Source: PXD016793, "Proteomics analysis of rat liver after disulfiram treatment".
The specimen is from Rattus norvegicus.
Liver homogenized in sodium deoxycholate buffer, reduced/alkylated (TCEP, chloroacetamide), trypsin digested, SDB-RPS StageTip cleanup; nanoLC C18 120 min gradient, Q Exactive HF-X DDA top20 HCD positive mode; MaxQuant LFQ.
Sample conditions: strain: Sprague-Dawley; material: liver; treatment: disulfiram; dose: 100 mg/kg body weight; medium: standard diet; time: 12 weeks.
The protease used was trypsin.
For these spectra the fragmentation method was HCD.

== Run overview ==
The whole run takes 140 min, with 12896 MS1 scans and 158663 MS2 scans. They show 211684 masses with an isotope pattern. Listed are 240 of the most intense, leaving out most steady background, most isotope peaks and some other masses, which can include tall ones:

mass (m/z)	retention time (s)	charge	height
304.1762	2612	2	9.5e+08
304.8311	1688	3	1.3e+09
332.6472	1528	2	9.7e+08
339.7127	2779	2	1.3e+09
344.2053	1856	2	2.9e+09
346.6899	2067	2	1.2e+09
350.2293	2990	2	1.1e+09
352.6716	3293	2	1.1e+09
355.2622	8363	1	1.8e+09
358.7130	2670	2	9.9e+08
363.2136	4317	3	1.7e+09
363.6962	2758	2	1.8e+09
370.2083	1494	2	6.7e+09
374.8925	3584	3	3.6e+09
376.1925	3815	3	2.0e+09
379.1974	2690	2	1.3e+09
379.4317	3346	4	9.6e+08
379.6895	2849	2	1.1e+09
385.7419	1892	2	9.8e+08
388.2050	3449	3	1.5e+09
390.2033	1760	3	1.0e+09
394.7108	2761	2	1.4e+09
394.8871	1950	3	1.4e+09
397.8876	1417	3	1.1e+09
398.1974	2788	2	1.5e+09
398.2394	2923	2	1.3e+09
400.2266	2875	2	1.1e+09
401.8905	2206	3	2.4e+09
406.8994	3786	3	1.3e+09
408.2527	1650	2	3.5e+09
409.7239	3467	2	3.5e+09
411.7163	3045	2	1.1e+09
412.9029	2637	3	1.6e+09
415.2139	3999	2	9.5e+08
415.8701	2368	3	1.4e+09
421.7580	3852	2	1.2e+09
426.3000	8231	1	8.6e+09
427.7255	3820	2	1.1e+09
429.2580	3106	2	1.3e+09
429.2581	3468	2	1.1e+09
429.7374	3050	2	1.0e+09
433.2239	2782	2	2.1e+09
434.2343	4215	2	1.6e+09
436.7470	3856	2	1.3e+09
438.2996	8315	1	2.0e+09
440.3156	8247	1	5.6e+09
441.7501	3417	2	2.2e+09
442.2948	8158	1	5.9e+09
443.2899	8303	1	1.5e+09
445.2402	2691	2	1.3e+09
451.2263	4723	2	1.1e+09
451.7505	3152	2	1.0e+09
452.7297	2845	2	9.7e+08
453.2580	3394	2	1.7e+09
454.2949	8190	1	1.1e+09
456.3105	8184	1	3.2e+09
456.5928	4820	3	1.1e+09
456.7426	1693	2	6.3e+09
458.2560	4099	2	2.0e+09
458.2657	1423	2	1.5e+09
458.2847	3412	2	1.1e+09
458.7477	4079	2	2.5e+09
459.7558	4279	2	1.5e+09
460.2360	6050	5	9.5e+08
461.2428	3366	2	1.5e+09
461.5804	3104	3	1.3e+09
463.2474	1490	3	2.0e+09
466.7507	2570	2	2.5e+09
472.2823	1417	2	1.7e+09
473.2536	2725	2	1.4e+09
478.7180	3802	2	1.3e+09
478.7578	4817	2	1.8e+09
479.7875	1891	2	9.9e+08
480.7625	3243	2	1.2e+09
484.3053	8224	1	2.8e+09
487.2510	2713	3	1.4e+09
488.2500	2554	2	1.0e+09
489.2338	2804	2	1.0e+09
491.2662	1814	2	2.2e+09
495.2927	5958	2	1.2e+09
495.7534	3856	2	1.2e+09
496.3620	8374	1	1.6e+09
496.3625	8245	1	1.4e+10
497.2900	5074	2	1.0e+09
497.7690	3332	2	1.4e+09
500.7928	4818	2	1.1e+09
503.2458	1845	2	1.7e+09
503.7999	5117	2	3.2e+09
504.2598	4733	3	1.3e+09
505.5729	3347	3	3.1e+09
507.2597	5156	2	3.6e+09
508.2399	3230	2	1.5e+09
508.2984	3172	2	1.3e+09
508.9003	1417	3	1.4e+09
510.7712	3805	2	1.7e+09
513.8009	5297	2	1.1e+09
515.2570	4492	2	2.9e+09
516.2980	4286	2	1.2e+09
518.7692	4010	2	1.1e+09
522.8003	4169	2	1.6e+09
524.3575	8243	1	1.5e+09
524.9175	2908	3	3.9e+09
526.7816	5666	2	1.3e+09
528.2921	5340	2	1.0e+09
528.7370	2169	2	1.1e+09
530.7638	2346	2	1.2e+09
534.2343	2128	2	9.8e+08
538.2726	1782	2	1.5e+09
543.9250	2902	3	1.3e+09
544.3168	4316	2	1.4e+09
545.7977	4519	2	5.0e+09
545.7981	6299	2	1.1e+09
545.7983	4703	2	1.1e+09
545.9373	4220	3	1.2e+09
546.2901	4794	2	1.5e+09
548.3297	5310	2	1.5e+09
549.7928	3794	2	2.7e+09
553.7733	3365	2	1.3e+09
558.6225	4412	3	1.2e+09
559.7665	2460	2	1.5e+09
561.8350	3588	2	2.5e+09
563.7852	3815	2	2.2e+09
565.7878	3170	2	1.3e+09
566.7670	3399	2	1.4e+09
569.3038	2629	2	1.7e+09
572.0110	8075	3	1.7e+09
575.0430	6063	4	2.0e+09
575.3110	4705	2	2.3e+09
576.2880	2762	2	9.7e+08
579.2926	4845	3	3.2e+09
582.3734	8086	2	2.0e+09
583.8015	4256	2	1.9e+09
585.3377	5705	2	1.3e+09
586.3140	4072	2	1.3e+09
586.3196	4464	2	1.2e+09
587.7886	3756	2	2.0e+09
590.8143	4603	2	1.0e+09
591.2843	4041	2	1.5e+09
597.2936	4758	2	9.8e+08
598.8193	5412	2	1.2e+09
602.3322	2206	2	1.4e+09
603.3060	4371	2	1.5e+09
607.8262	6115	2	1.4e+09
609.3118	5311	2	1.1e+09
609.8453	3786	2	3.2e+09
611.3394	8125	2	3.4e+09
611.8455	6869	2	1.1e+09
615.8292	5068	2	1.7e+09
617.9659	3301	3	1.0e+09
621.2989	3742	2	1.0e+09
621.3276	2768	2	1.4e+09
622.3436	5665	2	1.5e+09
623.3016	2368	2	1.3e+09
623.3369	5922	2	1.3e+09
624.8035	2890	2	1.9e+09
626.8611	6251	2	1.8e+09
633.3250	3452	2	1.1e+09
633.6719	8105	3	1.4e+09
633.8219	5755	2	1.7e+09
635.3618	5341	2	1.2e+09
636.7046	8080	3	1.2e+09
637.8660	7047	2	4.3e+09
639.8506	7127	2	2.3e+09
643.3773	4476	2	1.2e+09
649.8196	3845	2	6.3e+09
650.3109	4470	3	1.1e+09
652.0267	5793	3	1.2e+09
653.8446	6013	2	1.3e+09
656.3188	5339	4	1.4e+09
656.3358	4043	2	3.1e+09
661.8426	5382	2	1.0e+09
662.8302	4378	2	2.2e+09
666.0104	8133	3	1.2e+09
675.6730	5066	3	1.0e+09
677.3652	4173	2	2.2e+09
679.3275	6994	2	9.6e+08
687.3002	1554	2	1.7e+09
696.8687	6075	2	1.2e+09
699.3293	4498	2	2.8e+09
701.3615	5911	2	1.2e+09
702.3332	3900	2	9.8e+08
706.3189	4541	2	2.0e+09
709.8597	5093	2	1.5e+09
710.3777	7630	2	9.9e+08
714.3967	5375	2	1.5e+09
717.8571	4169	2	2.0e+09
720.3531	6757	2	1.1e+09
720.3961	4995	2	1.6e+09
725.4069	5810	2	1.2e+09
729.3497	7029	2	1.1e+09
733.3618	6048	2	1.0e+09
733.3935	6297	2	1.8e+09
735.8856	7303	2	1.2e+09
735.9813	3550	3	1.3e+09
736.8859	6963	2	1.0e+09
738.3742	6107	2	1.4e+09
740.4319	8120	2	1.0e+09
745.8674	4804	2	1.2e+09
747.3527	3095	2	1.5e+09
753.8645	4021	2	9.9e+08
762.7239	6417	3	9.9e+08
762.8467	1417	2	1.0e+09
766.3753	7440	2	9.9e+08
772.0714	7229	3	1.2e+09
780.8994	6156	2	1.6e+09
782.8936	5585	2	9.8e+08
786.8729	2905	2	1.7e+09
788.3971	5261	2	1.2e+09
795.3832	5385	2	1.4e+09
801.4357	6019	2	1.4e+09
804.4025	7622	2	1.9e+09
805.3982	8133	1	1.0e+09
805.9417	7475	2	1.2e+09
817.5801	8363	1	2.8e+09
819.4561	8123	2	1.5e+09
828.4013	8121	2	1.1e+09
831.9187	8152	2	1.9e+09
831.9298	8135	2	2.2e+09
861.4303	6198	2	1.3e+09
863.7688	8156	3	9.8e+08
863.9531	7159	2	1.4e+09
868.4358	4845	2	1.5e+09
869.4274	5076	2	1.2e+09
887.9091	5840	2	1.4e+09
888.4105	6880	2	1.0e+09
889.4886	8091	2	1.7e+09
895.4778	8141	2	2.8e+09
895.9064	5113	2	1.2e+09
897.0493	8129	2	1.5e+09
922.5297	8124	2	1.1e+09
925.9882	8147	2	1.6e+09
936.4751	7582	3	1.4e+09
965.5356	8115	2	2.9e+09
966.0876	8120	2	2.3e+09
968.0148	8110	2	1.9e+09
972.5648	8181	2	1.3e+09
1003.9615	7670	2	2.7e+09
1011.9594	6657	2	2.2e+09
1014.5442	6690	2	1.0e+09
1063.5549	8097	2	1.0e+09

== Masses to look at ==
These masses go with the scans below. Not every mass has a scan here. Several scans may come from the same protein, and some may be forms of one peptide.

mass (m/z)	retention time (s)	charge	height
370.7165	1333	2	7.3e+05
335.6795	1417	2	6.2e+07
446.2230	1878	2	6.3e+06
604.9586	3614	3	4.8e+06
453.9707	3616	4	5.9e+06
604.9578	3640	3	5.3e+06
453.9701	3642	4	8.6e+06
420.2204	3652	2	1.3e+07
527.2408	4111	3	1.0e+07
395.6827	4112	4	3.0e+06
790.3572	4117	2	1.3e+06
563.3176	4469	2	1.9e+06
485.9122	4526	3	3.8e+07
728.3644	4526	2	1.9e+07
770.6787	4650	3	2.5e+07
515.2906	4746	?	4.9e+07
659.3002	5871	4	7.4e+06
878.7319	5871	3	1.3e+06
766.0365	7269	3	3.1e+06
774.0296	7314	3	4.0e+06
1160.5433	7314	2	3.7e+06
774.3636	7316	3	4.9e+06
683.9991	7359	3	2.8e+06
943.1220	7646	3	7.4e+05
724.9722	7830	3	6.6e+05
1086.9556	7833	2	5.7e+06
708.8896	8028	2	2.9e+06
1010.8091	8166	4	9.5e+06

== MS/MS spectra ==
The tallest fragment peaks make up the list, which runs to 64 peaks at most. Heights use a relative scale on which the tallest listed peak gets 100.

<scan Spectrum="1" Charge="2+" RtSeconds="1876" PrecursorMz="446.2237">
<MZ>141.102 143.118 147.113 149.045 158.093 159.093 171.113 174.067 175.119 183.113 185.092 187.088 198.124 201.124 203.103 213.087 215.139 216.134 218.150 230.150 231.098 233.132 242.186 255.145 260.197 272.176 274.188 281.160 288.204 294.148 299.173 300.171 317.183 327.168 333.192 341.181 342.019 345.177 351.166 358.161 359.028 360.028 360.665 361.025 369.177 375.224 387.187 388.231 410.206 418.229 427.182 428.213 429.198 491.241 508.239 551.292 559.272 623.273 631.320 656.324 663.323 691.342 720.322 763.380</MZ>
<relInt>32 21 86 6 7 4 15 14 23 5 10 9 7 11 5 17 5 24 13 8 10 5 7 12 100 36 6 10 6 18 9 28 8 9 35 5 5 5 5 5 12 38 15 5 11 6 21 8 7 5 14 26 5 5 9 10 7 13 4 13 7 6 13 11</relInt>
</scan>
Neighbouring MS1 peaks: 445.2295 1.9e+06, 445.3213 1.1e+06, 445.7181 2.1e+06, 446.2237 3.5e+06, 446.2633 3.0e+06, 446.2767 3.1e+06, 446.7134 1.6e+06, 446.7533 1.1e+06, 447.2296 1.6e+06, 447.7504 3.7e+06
Fragment matches:
147.113: y1 +K
294.148: y2 +M(+15.99)
508.239: y4 +VD
623.273: y5 +D
720.322: y6 +P
360.665: y6^2
171.113: b2 +VA
230.150: y2-CH4SO
345.177: y3-CH4SO
559.272: y5-CH4SO
656.324: y6-CH4SO
143.118: a2
427.182: internal PDVD
Putative peptide: VAPDVDM(+15.99)K picked at isotope +1
Reliability: probable, 90%
Runners-up: nothing close

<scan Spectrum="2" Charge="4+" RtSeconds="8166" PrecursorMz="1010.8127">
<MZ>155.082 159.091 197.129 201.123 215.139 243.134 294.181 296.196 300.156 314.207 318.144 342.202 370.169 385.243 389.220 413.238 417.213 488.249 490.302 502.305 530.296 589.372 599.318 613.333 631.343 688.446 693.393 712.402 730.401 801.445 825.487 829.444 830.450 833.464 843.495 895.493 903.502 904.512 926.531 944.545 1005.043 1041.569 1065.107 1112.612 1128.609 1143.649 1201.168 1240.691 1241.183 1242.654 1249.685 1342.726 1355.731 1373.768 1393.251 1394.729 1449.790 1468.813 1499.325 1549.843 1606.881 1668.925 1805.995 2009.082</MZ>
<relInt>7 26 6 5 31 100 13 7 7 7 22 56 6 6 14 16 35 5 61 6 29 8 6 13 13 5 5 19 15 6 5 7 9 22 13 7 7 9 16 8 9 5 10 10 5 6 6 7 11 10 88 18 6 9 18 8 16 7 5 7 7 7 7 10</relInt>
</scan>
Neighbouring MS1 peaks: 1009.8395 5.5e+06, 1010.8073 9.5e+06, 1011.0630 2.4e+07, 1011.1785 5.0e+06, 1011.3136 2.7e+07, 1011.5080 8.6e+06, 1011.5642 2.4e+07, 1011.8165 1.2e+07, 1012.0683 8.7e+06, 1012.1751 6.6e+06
Fragment matches:
294.181: y2 +FK
197.129: y3^2 +V
490.302: y4 +P
589.372: y5 +V
688.446: y6 +V
904.512: y8 +TD
1041.569: y9 +H
1128.609: y10 +S
1242.654: y11 +N
1355.731: y12 +L
1468.813: y13 +L
1668.925: y15 +SI
1805.995: y16 +H
903.502: y16^2
1065.107: y19^2 +PLL
1201.168: y22^2 +GTN
1249.685: y23^2 +P
833.464: y23^3
1342.726: y24^2 +W
895.493: y24^3
1393.251: y25^2 +T
1449.790: y26^2 +L
1499.325: y27^2 +V
1549.843: y28^2 +T
243.134: b2 +IE
342.202: b3 +V
413.238: b4 +A
829.444: b8
2009.082: b19
1240.691: y23-H2O^2
1241.183: y23-NH3^2
215.139: a2
314.207: a3
385.243: a4
801.445: a8
155.082: internal PG
201.123: internal TV
296.196: internal VVP
300.156: internal EVA
318.144: internal PGY
370.169: internal PGTN
417.213: internal PGYV
530.296: internal PGYVI
631.343: internal PGYVIT
159.091: imm W
Putative peptide: IEVAPGYVITVLTWPGTNPLLHSILLNSHTDVVPVFK
Reliability: confident, 99%
Runners-up: nothing close

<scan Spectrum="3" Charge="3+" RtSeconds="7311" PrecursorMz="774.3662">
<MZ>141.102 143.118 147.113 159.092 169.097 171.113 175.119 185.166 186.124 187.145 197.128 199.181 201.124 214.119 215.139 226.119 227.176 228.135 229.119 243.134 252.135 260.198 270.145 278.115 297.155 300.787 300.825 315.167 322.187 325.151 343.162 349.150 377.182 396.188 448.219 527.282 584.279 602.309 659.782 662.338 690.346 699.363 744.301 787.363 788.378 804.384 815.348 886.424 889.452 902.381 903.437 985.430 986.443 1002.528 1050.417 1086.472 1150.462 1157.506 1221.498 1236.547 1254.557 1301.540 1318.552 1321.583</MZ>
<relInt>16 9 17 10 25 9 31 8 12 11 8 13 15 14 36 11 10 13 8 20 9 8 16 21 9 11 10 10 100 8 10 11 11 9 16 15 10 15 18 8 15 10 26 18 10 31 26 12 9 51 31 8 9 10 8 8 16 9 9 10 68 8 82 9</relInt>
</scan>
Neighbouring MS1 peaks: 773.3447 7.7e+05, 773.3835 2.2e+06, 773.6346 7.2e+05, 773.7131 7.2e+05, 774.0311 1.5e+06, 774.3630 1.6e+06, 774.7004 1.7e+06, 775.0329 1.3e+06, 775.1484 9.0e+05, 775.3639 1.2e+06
Fragment matches:
175.119: y1 +R
322.187: y2 +F
584.279: y4 +FD
744.301: y5 +C(+57.02)
815.348: y6 +A
902.381: y7 +S
1150.462: y9 +TM(+15.99)
1221.498: y10 +A
1318.552: y11 +P
659.782: y11^2
243.134: b2 +LE
527.282: b6
690.346: b7 +Y
804.384: b8 +N
1002.528: b10 +VV
1086.472: y9-CH4SO
1157.506: y10-CH4SO
1254.557: y11-CH4SO
1301.540: y11-NH3
787.363: b8-NH3
886.424: b9-NH3
215.139: a2
141.102: internal PA-CO
143.118: internal VA-CO
169.097: internal PA
171.113: internal VA
186.124: internal NV-CO
197.128: internal VP
214.119: internal NV
228.135: internal GVA
252.135: internal PAT-H2O
270.145: internal PAT
278.115: internal YN
343.162: internal EGGV
349.150: internal AYN
377.182: internal YNV
448.219: internal VAYN
Putative peptide: LEGGVAYNVVPATM(+15.99)SAC(+57.02)FDFR picked at isotope +1
Reliability: confident, 99%
Runners-up: nothing close

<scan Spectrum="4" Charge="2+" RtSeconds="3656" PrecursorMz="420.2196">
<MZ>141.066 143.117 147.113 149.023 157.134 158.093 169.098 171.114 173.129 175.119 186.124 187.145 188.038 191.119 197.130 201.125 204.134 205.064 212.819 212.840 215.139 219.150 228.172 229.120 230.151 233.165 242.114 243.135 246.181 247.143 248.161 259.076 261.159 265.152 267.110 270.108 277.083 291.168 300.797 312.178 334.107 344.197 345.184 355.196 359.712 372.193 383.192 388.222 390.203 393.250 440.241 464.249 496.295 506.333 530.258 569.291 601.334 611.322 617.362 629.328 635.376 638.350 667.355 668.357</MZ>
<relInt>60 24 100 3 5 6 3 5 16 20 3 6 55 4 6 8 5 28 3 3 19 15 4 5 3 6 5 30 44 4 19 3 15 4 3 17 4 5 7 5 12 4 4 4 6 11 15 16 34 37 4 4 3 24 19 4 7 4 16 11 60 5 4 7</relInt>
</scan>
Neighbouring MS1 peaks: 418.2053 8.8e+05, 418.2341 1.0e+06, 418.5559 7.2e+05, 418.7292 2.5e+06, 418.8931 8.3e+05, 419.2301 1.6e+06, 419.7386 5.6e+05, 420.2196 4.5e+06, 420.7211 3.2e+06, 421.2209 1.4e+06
Fragment matches:
147.113: y1 +K
246.181: y2 +V
393.250: y3 +F
506.333: y4 +L
635.376: y5 +E
205.064: b2 +GM(+15.99)
334.107: b3 +E
228.172: y2-H2O
617.362: y5-H2O
383.192: y6-NH3^2
141.066: b2-CH4SO
270.108: b3-CH4SO
530.258: b5-CH4SO
629.328: b6-CH4SO
388.222: parent-CH4SO^2
372.193: internal ELF-H2O
390.203: internal ELF
Putative peptide: GM(+15.99)ELFVK
Reliability: confident, 99%
Runners-up: nothing close

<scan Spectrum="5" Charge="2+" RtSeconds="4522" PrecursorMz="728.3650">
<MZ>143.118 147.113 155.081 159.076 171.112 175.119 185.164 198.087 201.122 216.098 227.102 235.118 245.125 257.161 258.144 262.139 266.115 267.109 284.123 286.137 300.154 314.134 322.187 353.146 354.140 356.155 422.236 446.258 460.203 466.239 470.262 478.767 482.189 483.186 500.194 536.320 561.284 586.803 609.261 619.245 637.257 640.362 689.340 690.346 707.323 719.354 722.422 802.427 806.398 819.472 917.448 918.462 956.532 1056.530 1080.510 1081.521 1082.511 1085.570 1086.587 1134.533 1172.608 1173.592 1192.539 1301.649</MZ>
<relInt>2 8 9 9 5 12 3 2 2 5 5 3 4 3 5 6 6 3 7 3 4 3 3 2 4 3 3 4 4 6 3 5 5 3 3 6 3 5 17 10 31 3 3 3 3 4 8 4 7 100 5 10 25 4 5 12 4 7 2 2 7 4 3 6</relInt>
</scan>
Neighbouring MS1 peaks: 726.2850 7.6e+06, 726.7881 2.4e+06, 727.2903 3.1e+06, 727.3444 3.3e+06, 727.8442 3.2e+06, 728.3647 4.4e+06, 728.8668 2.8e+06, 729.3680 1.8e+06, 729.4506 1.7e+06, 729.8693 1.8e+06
Fragment matches:
175.119: y1 +R
322.187: y2 +F
536.320: y4 +TL
722.422: y6 +SV
819.472: y7 +P
956.532: y8 +H
478.767: y8^2
1085.570: y9 +E
1172.608: y10 +S
586.803: y10^2
1301.649: y11 +E
155.081: b2 +GP
284.123: b3 +E
500.194: b5 +SE
637.257: b6 +H
1134.533: b11
470.262: y8-NH3^2
266.115: b3-H2O
353.146: b4-H2O
482.189: b5-H2O
619.245: b6-H2O
609.261: a6
719.354: parent-H2O^2
201.122: internal VT
227.102: internal PE
235.118: internal HP
267.109: internal EH
314.134: internal PES
354.140: internal SEH
483.186: internal ESEH
Putative peptide: GPESEHPSVTLFR
Reliability: confident, 99%
Runners-up: nothing close

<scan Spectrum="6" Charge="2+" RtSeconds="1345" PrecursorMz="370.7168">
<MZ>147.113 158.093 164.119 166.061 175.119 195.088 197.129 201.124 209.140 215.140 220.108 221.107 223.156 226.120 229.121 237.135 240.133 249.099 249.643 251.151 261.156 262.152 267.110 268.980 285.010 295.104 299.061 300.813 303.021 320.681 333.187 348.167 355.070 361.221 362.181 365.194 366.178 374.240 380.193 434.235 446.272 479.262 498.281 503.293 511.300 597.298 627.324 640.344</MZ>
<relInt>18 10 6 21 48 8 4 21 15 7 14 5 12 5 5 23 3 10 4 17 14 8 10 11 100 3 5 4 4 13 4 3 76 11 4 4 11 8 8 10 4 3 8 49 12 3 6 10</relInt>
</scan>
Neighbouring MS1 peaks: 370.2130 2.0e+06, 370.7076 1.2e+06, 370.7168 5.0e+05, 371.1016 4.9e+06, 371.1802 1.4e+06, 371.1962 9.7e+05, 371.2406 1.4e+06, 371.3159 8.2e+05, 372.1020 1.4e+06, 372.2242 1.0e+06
Fragment matches: no assignments
Putative peptide: no peptide assigned

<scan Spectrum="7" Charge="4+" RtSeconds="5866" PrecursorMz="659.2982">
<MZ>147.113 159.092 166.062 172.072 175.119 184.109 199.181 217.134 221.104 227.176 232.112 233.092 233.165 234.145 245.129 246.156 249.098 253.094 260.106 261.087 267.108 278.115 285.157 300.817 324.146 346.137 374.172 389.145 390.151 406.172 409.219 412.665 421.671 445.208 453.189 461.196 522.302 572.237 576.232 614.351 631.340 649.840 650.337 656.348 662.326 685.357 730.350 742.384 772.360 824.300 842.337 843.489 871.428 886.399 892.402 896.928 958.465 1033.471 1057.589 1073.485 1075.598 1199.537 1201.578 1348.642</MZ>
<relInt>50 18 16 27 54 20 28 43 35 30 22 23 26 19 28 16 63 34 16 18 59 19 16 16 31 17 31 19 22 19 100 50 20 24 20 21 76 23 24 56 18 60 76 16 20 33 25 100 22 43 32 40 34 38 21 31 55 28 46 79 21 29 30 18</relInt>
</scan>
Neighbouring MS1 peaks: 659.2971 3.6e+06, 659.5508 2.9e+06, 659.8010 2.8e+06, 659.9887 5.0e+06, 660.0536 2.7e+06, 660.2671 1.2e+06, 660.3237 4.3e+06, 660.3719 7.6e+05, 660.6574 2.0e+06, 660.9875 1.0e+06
Fragment matches:
175.119: y1 +R
246.156: y2 +A
409.219: y3 +Y
522.302: y4 +I
685.357: y5 +Y
742.384: y6 +G
871.428: y7 +E
958.465: y8 +S
1073.485: y9 +D
1201.578: y10 +K
1348.642: y11 +F
896.928: y15^2
267.108: b2 +EH
453.189: b3 +W
842.337: b6 +HHD
421.671: b6^2
249.098: b2-H2O
572.237: b4-H2O
412.665: b6-H2O^2
461.196: b7-H2O^2
772.360: b12-H2O^2
217.134: internal PF-CO
245.129: internal PF
253.094: internal HD
324.146: internal HW
374.172: internal PFE
390.151: internal HHD
445.208: internal PFEA
576.232: internal WHHD
159.092: imm W
Putative peptide: EHWHHDPFEAFKDSEGYIYAR
Reliability: confident, 99%
Runners-up: nothing close

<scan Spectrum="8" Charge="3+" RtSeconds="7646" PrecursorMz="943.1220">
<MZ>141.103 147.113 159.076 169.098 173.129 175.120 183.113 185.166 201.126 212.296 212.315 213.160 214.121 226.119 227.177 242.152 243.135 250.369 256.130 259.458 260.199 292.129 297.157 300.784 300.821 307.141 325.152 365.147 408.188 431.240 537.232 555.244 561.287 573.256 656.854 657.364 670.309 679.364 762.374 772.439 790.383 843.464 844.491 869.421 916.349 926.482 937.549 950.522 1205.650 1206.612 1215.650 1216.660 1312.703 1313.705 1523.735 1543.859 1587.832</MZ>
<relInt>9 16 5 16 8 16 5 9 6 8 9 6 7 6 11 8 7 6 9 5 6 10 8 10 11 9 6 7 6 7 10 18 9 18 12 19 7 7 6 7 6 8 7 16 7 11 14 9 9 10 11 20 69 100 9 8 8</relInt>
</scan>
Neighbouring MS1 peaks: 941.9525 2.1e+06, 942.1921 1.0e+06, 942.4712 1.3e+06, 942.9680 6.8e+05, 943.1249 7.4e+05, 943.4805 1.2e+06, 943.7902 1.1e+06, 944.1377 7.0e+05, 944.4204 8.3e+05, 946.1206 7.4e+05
Fragment matches: no assignments
Putative peptide: none found

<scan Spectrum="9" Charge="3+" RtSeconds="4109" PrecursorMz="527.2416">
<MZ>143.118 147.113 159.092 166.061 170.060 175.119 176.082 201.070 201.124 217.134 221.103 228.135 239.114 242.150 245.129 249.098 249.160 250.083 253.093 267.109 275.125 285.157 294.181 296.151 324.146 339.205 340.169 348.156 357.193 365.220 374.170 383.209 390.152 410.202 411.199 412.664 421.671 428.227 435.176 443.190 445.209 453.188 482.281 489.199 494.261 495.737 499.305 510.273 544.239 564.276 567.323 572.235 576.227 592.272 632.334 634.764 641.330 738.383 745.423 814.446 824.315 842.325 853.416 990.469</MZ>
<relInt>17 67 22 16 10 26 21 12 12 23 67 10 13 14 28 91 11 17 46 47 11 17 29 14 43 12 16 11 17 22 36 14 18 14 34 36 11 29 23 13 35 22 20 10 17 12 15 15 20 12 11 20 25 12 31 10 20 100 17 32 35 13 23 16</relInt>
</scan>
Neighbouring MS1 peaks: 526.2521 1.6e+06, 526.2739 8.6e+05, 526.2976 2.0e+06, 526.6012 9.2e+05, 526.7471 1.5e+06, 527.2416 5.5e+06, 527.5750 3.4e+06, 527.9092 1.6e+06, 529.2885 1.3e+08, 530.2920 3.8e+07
Relative to scan 7, this peptide measures about 1054.46 Da lighter. The peaks in common include scan 7's b2, b3, b6 and b6^2. Shifted by that mass: scan 7's y10 to 147.113 (y1 here), y11 to 294.181 (y2 here).
Fragment matches:
147.113: y1 +K
294.181: y2 +F
365.220: y3 +A
494.261: y4 +E
641.330: y5 +F
738.383: y6 +P
853.416: y7 +D
990.469: y8 +H
495.737: y8^2
267.109: b2 +EH
453.188: b3 +W
842.325: b6 +HHD
421.671: b6^2
249.098: b2-H2O
435.176: b3-H2O
572.235: b4-H2O
824.315: b6-H2O
412.664: b6-H2O^2
634.764: b10-H2O^2
239.114: a2
217.134: internal PF-CO
245.129: internal PF
253.093: internal HD
275.125: internal HH
296.151: internal HW-CO
324.146: internal HW
348.156: internal FEA
374.170: internal PFE
390.152: internal HHD
445.209: internal PFEA
489.199: internal DPFE
159.092: imm W
Putative peptide: EHWHHDPFEAFK
Reliability: confident, 99%
Runners-up: nothing close

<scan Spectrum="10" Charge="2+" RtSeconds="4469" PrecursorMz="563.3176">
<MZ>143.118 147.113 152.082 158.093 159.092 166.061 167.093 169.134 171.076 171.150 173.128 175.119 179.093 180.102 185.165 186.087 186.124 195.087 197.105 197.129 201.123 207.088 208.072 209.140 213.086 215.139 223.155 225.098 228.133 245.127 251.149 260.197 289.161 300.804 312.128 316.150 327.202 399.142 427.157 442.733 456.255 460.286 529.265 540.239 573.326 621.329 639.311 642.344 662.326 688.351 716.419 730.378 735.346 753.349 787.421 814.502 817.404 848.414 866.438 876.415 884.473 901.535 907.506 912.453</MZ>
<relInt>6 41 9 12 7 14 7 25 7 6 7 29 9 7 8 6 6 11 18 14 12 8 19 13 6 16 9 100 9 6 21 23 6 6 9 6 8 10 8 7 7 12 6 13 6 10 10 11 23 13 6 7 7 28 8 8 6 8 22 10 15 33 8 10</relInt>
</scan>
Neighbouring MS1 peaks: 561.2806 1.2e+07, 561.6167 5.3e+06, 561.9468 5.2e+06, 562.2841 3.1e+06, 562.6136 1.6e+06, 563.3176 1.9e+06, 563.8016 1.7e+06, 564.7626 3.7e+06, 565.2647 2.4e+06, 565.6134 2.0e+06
Fragment matches:
147.113: y1 +K
260.197: y2 +I
814.502: y7
901.535: y8 +S
225.098: b2 +SH
312.128: b3 +S
427.157: b4 +D
540.239: b5 +I
639.311: b6 +V
753.349: b7 +N
866.438: b8 +L
207.088: b2-H2O
735.346: b7-H2O
197.105: a2
316.150: internal SDI
327.202: internal IVN
Putative peptide: SHSDIVNLIK
Reliability: confident, 99%
Runners-up: nothing close
Apparently also in the isolation window: EIPVDSPELK/2 at m/z 563.80, with y5 573.326, y6 688.351, y7 787.421, y8 884.473

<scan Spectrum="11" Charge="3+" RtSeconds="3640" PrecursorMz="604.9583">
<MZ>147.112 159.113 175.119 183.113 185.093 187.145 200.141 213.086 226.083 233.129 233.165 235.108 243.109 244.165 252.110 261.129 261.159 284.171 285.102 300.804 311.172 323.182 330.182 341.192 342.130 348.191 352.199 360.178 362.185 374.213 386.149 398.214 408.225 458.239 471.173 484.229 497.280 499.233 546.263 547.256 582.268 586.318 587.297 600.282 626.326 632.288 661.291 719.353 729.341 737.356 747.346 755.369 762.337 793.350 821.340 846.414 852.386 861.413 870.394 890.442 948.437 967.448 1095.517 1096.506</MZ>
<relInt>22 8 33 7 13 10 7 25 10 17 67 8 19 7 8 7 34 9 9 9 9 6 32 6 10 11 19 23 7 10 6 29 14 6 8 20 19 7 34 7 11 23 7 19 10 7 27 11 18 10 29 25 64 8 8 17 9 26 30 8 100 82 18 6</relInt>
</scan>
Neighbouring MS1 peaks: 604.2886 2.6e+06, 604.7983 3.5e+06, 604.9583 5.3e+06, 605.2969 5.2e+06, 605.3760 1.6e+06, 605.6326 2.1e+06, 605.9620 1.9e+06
Fragment matches:
147.112: y1 +K
284.171: y2 +H
341.192: y3 +G
398.214: y4 +G
497.280: y5 +V
626.326: y6 +E
755.369: y7 +E
870.394: y8 +D
967.448: y9 +P
484.229: y9^2
352.199: b3 +TIH
499.233: b4 +M(+15.99)
600.282: b5 +T
747.346: b6 +F
846.414: b7 +V
323.182: y3-H2O
737.356: y7-H2O
852.386: y8-H2O
582.268: b5-H2O
729.341: b6-H2O
187.145: a2
719.353: a6
252.110: internal GGH
330.182: internal TFV-H2O
342.130: internal PDE
348.191: internal TFV
386.149: internal HM(+15.99)T
471.173: internal PDEE
Putative peptide: TIHM(+15.99)TFVPDEEVGGHK
Reliability: confident, 99%
Runners-up: nothing close

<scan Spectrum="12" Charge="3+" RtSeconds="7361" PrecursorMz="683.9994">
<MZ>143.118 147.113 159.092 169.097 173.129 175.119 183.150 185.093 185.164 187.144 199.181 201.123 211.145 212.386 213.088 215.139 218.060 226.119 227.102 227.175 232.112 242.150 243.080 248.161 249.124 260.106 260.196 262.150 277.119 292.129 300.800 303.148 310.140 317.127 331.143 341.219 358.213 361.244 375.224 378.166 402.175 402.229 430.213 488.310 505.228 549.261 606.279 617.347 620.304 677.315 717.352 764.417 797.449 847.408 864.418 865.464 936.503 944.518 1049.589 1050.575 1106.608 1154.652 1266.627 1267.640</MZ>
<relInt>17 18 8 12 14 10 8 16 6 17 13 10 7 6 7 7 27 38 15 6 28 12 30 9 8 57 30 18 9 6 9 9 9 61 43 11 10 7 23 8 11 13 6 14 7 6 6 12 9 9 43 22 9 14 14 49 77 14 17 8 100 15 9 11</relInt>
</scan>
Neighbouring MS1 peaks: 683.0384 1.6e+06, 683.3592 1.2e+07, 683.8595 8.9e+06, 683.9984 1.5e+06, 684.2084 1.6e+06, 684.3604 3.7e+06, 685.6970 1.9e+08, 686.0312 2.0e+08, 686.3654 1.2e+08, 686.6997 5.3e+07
Fragment matches:
175.119: y1 +R
262.150: y2 +S
549.261: y5 +ATD
620.304: y6 +A
717.352: y7 +P
864.418: y8 +F
213.088: b2-CH4SO
Putative peptide: EM(+15.99)NLTLEPEIFPAATDSR
Reliability: probable, 90%
Runners-up: nothing close
Apparently also in the isolation window: VC(+57.02)GLATFEIDLK/2 at m/z 683.36, with y1 147.113, b2 260.106, y2 260.196, b3 317.127, y3 375.224, b4 430.213, y4 488.310, y5 617.347, y6 764.417, y7 865.464, y8 936.503, y9 1049.589, y10 1106.608

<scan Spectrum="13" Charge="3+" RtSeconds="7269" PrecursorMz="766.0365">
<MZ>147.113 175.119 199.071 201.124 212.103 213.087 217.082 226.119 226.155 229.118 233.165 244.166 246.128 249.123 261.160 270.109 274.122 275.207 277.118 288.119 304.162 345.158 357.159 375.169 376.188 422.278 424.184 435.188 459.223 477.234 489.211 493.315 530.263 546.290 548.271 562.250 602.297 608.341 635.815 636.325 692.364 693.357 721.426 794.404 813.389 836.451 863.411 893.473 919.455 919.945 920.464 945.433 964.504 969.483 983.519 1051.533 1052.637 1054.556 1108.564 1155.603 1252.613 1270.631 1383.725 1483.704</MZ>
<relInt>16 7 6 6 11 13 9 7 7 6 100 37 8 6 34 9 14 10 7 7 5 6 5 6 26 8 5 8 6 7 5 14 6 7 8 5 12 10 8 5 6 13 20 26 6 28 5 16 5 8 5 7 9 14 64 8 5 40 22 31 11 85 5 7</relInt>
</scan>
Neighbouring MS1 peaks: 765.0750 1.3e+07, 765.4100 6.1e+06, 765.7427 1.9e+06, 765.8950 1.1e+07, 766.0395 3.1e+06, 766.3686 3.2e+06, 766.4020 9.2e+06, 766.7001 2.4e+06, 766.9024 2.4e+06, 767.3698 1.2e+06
Fragment matches:
175.119: y1 +R
304.162: y2 +E
546.290: y4 +LE
693.357: y5 +F
794.404: y6 +T
893.473: y7 +V
964.504: y8 +A
1051.533: y9 +S
1108.564: y10 +G
1483.704: y13 +PDY
274.122: b2 +IC(+57.02)
375.169: b3 +T
602.297: b5 +VQ
813.389: b7 +PN
357.159: b3-H2O
246.128: a2
Putative peptide: IC(+57.02)TVQPNPDYGSAVTFLEER
Reliability: confident, 99%
Runners-up: nothing close
Apparently also in the isolation window: FLDTAFDLDAFKK/2 at m/z 765.90, with y1 147.113, b2 261.160, y2 275.207, b3 376.188, y3 422.278, b4 477.234, y4 493.315, b5 548.271, y5 608.341, y6 721.426, y7 836.451, y8 983.519, y9 1054.556, y10 1155.603, y11 1270.631, y12 1383.725

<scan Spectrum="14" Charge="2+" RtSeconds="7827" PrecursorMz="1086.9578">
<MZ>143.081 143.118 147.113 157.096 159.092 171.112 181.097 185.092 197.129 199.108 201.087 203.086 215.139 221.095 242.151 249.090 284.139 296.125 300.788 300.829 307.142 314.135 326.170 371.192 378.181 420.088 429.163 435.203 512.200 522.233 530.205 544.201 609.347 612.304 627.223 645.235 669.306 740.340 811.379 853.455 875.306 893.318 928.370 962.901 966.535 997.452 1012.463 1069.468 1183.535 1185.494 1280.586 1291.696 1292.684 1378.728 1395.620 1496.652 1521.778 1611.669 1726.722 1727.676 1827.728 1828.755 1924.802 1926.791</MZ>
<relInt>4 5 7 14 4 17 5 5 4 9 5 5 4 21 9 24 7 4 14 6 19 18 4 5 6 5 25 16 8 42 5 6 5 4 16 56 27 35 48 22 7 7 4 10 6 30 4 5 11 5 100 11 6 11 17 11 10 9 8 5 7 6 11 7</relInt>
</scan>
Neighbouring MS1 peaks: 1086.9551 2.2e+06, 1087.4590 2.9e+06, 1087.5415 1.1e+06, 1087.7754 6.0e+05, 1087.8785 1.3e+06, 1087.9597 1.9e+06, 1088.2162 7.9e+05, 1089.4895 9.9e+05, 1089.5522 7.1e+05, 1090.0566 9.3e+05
Fragment matches:
147.113: y1 +K
307.142: y2 +C(+57.02)
378.181: y3 +A
435.203: y4 +G
522.233: y5 +S
669.306: y6 +F
740.340: y7 +A
811.379: y8 +A
997.452: y9 +W
1183.535: y10 +W
1280.586: y11 +P
1395.620: y12 +D
1496.652: y13 +T
1611.669: y14 +D
1726.722: y15 +D
1827.728: y16 +T
1924.802: y17 +P
962.901: y17^2
249.090: b2 +M(+15.99)T
893.318: b8
185.092: b2-CH4SO
544.201: b5-H2O
875.306: b8-H2O
221.095: a2
143.081: internal AA
171.112: internal TP-CO
181.097: internal TP-H2O
199.108: internal TP
284.139: internal PW
296.125: internal PTD-H2O
314.135: internal PTD
429.163: internal PTDD
530.205: internal PTDDT
645.235: internal PTDDTD
159.092: imm W
Putative peptide: M(+15.99)TPTDDTDPWWAAFSGAC(+57.02)K
Reliability: confident, 99%
Runners-up: nothing close

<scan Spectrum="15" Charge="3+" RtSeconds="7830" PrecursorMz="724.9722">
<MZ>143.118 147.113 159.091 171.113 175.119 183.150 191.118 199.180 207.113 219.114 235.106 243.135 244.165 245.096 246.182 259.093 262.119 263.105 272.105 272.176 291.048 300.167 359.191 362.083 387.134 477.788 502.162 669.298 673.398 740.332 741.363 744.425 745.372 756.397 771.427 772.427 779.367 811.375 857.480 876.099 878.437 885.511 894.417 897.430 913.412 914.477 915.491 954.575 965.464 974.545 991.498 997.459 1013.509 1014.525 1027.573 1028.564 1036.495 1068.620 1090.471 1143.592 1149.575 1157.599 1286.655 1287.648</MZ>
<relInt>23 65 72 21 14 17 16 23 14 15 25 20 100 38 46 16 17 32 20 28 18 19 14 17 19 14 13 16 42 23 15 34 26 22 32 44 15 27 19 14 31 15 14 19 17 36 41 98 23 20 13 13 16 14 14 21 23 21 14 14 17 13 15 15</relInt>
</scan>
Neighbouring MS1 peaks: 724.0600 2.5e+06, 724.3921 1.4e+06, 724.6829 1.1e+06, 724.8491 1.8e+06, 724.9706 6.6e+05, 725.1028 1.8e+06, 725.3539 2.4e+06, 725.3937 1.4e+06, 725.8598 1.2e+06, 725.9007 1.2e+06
The same neutral mass as scan 14, in a different charge state and at about the same time. Shared peaks include that scan's y1, y6, y7, y8 and y9.
Fragment matches:
147.113: y1 +K
669.298: y6
740.332: y7 +A
811.375: y8 +A
997.459: y9 +W
159.091: imm W
Putative peptide: M(+15.99)TPTDDTDPWWAAFSGAC(+57.02)K
Reliability: probable, 90%
Runners-up: nothing close

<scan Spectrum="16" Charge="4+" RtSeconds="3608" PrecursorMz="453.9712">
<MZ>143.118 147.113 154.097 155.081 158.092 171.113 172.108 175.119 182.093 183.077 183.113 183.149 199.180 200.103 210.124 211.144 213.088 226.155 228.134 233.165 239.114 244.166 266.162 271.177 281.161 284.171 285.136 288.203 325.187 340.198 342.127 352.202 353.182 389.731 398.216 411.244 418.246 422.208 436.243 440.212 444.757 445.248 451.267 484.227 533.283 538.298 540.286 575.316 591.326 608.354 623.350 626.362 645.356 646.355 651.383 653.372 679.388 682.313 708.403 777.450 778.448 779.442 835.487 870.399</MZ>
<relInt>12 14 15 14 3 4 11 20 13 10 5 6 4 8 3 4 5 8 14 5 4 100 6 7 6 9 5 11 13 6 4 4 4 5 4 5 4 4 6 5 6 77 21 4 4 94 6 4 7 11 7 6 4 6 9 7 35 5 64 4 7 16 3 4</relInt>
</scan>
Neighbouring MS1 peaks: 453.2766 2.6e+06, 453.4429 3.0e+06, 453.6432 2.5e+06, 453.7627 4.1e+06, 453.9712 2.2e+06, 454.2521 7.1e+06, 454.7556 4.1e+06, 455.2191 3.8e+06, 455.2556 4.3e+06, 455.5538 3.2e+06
Same neutral mass as scan 11, in a different charge state. Shared peaks include scan 11's b3, y1, y2, y4, y8 and y9^2.
Fragment matches:
147.113: y1 +K
284.171: y2 +H
398.216: y4 +GG
870.399: y8
484.227: y9^2 +P
352.202: b3 +TIH
266.162: y2-H2O
Putative peptide: TIHM(+15.99)TFVPDEEVGGHK
Reliability: probable, 90%
Runners-up: nothing close
Apparently also in the isolation window: QAGLSYIR/2 at m/z 454.25, with y1 175.119, b2 200.103, y2 288.203, y3 451.267, y4 538.298, y5 651.383, y6 708.403, y7 779.442

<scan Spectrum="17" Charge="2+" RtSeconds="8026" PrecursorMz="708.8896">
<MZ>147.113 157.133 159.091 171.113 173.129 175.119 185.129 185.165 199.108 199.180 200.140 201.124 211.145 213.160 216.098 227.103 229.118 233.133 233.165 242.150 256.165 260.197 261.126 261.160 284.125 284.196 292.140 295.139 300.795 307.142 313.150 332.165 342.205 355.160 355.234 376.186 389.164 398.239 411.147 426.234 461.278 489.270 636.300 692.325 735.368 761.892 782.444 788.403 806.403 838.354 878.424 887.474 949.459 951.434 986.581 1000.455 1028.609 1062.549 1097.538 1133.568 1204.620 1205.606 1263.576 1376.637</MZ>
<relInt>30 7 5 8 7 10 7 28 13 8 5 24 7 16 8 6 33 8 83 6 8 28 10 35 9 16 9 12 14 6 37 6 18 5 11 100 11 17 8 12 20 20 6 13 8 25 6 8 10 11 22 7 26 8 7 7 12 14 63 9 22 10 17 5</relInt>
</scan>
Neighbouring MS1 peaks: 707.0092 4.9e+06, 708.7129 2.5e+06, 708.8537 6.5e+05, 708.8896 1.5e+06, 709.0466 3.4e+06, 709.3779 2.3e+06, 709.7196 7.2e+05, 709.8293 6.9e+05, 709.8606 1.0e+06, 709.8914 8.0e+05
Fragment matches:
411.147: y4
692.325: y7 +PAL
878.424: y9 +SV
949.459: y10 +A
1062.549: y11 +L
1133.568: y12 +A
1204.620: y13 +A
213.160: b2 +LV
284.196: b3 +A
355.234: b4 +A
185.165: a2
Putative peptide: LVAALASVPALPGES and a sodium ion in place of a proton (+21.982 Da), position not fixed by the fragments
Reliability: probable, 90%
Runners-up: nothing close

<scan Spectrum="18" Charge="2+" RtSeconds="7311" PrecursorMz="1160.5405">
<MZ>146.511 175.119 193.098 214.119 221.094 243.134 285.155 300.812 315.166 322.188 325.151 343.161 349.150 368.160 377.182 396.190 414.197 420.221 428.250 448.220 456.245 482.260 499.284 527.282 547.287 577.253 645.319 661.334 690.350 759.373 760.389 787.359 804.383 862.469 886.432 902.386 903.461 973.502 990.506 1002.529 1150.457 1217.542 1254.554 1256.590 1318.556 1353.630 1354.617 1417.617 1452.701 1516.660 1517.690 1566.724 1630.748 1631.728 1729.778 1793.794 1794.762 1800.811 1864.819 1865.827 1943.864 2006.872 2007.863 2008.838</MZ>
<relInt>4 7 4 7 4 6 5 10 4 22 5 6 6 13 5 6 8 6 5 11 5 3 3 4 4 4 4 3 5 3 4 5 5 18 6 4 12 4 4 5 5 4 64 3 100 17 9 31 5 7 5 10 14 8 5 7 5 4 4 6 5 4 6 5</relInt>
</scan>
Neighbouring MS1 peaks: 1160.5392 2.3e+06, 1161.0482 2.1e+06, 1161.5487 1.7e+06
Fragment matches:
175.119: y1 +R
322.188: y2 +F
902.386: y7
1150.457: y9 +TM(+15.99)
1318.556: y11 +PA
1417.617: y12 +V
1630.748: y14 +NV
1793.794: y15 +Y
1864.819: y16 +A
243.134: b2 +LE
456.245: b5 +GGV
527.282: b6 +A
690.350: b7 +Y
804.383: b8 +N
903.461: b9 +V
1002.529: b10 +V
1254.554: y11-CH4SO
1353.630: y12-CH4SO
1452.701: y13-CH4SO
787.359: b8-NH3
886.432: b9-NH3
1865.827: b18-H2O
428.250: a5
499.284: a6
214.119: internal NV
285.155: internal GGVA
343.161: internal EGGV
349.150: internal AYN
377.182: internal YNV
448.220: internal VAYN
Putative peptide: LEGGVAYNVVPATM(+15.99)SAC(+57.02)FDFR
Reliability: confident, 99%
Runners-up: nothing close

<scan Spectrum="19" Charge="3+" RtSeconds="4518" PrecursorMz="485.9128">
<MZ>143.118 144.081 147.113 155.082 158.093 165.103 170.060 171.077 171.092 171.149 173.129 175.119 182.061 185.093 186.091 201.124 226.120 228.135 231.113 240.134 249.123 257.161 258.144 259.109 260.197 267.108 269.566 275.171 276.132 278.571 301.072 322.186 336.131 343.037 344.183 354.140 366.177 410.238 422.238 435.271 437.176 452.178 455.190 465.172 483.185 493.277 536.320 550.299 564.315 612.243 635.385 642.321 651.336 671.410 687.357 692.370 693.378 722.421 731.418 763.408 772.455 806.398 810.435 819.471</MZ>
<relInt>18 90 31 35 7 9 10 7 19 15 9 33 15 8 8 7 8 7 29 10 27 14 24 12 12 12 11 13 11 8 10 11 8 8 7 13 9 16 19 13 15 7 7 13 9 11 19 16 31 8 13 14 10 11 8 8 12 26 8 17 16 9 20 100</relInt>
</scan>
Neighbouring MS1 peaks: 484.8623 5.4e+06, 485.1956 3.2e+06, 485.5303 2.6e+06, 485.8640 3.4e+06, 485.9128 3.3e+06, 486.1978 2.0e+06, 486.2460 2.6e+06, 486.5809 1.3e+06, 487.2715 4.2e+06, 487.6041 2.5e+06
The same neutral mass as scan 5, in a different charge state and at about the same time. Recurring here: that scan's b2, y1, y2, y4, y6 and y7.
Fragment matches:
175.119: y1 +R
322.186: y2 +F
435.271: y3 +L
536.320: y4 +T
635.385: y5 +V
722.421: y6 +S
819.471: y7 +P
410.238: y7^2
651.336: y11^2
155.082: b2 +GP
158.093: y1-NH3
642.321: y11-H2O^2
336.131: internal SEH-H2O
354.140: internal SEH
483.185: internal ESEH
Putative peptide: GPESEHPSVTLFR
Reliability: confident, 99%
Runners-up: nothing close

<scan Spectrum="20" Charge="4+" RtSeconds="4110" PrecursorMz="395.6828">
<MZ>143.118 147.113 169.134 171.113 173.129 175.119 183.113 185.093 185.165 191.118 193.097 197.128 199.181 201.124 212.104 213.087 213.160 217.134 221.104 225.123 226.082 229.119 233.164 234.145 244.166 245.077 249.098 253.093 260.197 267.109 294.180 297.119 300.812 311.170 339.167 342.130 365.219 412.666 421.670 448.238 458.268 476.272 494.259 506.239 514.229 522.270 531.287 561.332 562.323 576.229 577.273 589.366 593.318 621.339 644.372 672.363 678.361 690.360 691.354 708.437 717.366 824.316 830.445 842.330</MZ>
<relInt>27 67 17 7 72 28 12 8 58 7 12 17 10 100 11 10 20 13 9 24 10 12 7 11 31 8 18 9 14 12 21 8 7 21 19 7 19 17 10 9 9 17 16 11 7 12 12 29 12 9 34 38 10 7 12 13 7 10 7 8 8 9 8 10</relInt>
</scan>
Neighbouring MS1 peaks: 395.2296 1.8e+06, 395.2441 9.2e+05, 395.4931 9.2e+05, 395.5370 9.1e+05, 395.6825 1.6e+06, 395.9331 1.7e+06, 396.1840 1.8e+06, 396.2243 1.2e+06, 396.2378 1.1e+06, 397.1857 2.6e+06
Same neutral mass as scan 9, in a different charge state and at about the same time. Shared peaks include scan 9's b2, b6, b6^2, y1, y2, y3 and y4.
Fragment matches:
147.113: y1 +K
294.180: y2 +F
365.219: y3 +A
183.113: y3^2
494.259: y4 +E
267.109: b2 +EH
842.330: b6
421.670: b6^2
249.098: b2-H2O
824.316: b6-H2O
412.666: b6-H2O^2
Putative peptide: EHWHHDPFEAFK
Reliability: confident, 99%
Runners-up: nothing close

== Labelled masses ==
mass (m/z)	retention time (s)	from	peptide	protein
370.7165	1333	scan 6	unassigned	-
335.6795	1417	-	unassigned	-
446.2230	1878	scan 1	VAPDVDM(+15.99)K picked at isotope +1	Acy1a (or a close relative)
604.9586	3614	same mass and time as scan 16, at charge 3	TIHM(+15.99)TFVPDEEVGGHK	Acy1a
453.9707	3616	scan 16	TIHM(+15.99)TFVPDEEVGGHK	Acy1a
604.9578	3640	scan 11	TIHM(+15.99)TFVPDEEVGGHK	Acy1a
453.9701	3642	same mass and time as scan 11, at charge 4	TIHM(+15.99)TFVPDEEVGGHK	Acy1a
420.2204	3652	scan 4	GM(+15.99)ELFVK	Acy1a
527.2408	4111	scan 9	EHWHHDPFEAFK	Acy1a
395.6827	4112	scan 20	EHWHHDPFEAFK	Acy1a
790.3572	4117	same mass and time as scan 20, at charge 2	EHWHHDPFEAFK	Acy1a
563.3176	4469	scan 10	SHSDIVNLIK	Magi1
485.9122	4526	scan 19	GPESEHPSVTLFR	Acy1a
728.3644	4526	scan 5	GPESEHPSVTLFR	Acy1a
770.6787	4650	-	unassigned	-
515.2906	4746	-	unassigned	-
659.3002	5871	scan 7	EHWHHDPFEAFKDSEGYIYAR	Acy1a
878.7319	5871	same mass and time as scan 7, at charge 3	EHWHHDPFEAFKDSEGYIYAR	Acy1a
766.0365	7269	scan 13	IC(+57.02)TVQPNPDYGSAVTFLEER	Acy1a
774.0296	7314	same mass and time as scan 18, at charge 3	LEGGVAYNVVPATM(+15.99)SAC(+57.02)FDFR	Acy1a (or a close relative)
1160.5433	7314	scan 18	LEGGVAYNVVPATM(+15.99)SAC(+57.02)FDFR	Acy1a (or a close relative)
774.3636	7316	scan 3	LEGGVAYNVVPATM(+15.99)SAC(+57.02)FDFR picked at isotope +1	Acy1a (or a close relative)
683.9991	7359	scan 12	EM(+15.99)NLTLEPEIFPAATDSR	Acy1a
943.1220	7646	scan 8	unassigned	-
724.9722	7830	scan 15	M(+15.99)TPTDDTDPWWAAFSGAC(+57.02)K	Acy1a (or a close relative)
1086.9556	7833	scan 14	M(+15.99)TPTDDTDPWWAAFSGAC(+57.02)K	Acy1a (or a close relative)
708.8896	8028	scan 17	LVAALASVPALPGES + a sodium ion in place of a proton (+21.982 Da) (site open)	Acy1a (or a close relative)
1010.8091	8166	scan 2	IEVAPGYVITVLTWPGTNPLLHSILLNSHTDVVPVFK	Acy1a

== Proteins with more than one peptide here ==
- Scans 1, 2, 3, 4, 5, 7, 9, 11, 12, 13, 14, 15, 16, 17, 18, 19 and 20: 12 peptides of Aminoacylase-1A (Acy1a, Q6AYS7). These scans cover residues 5-17, 22-41, 52-109, 138-160, 256-284, 314-350 and 394-408 of its 408 residues. 4 of the peptides could also come from a close relative.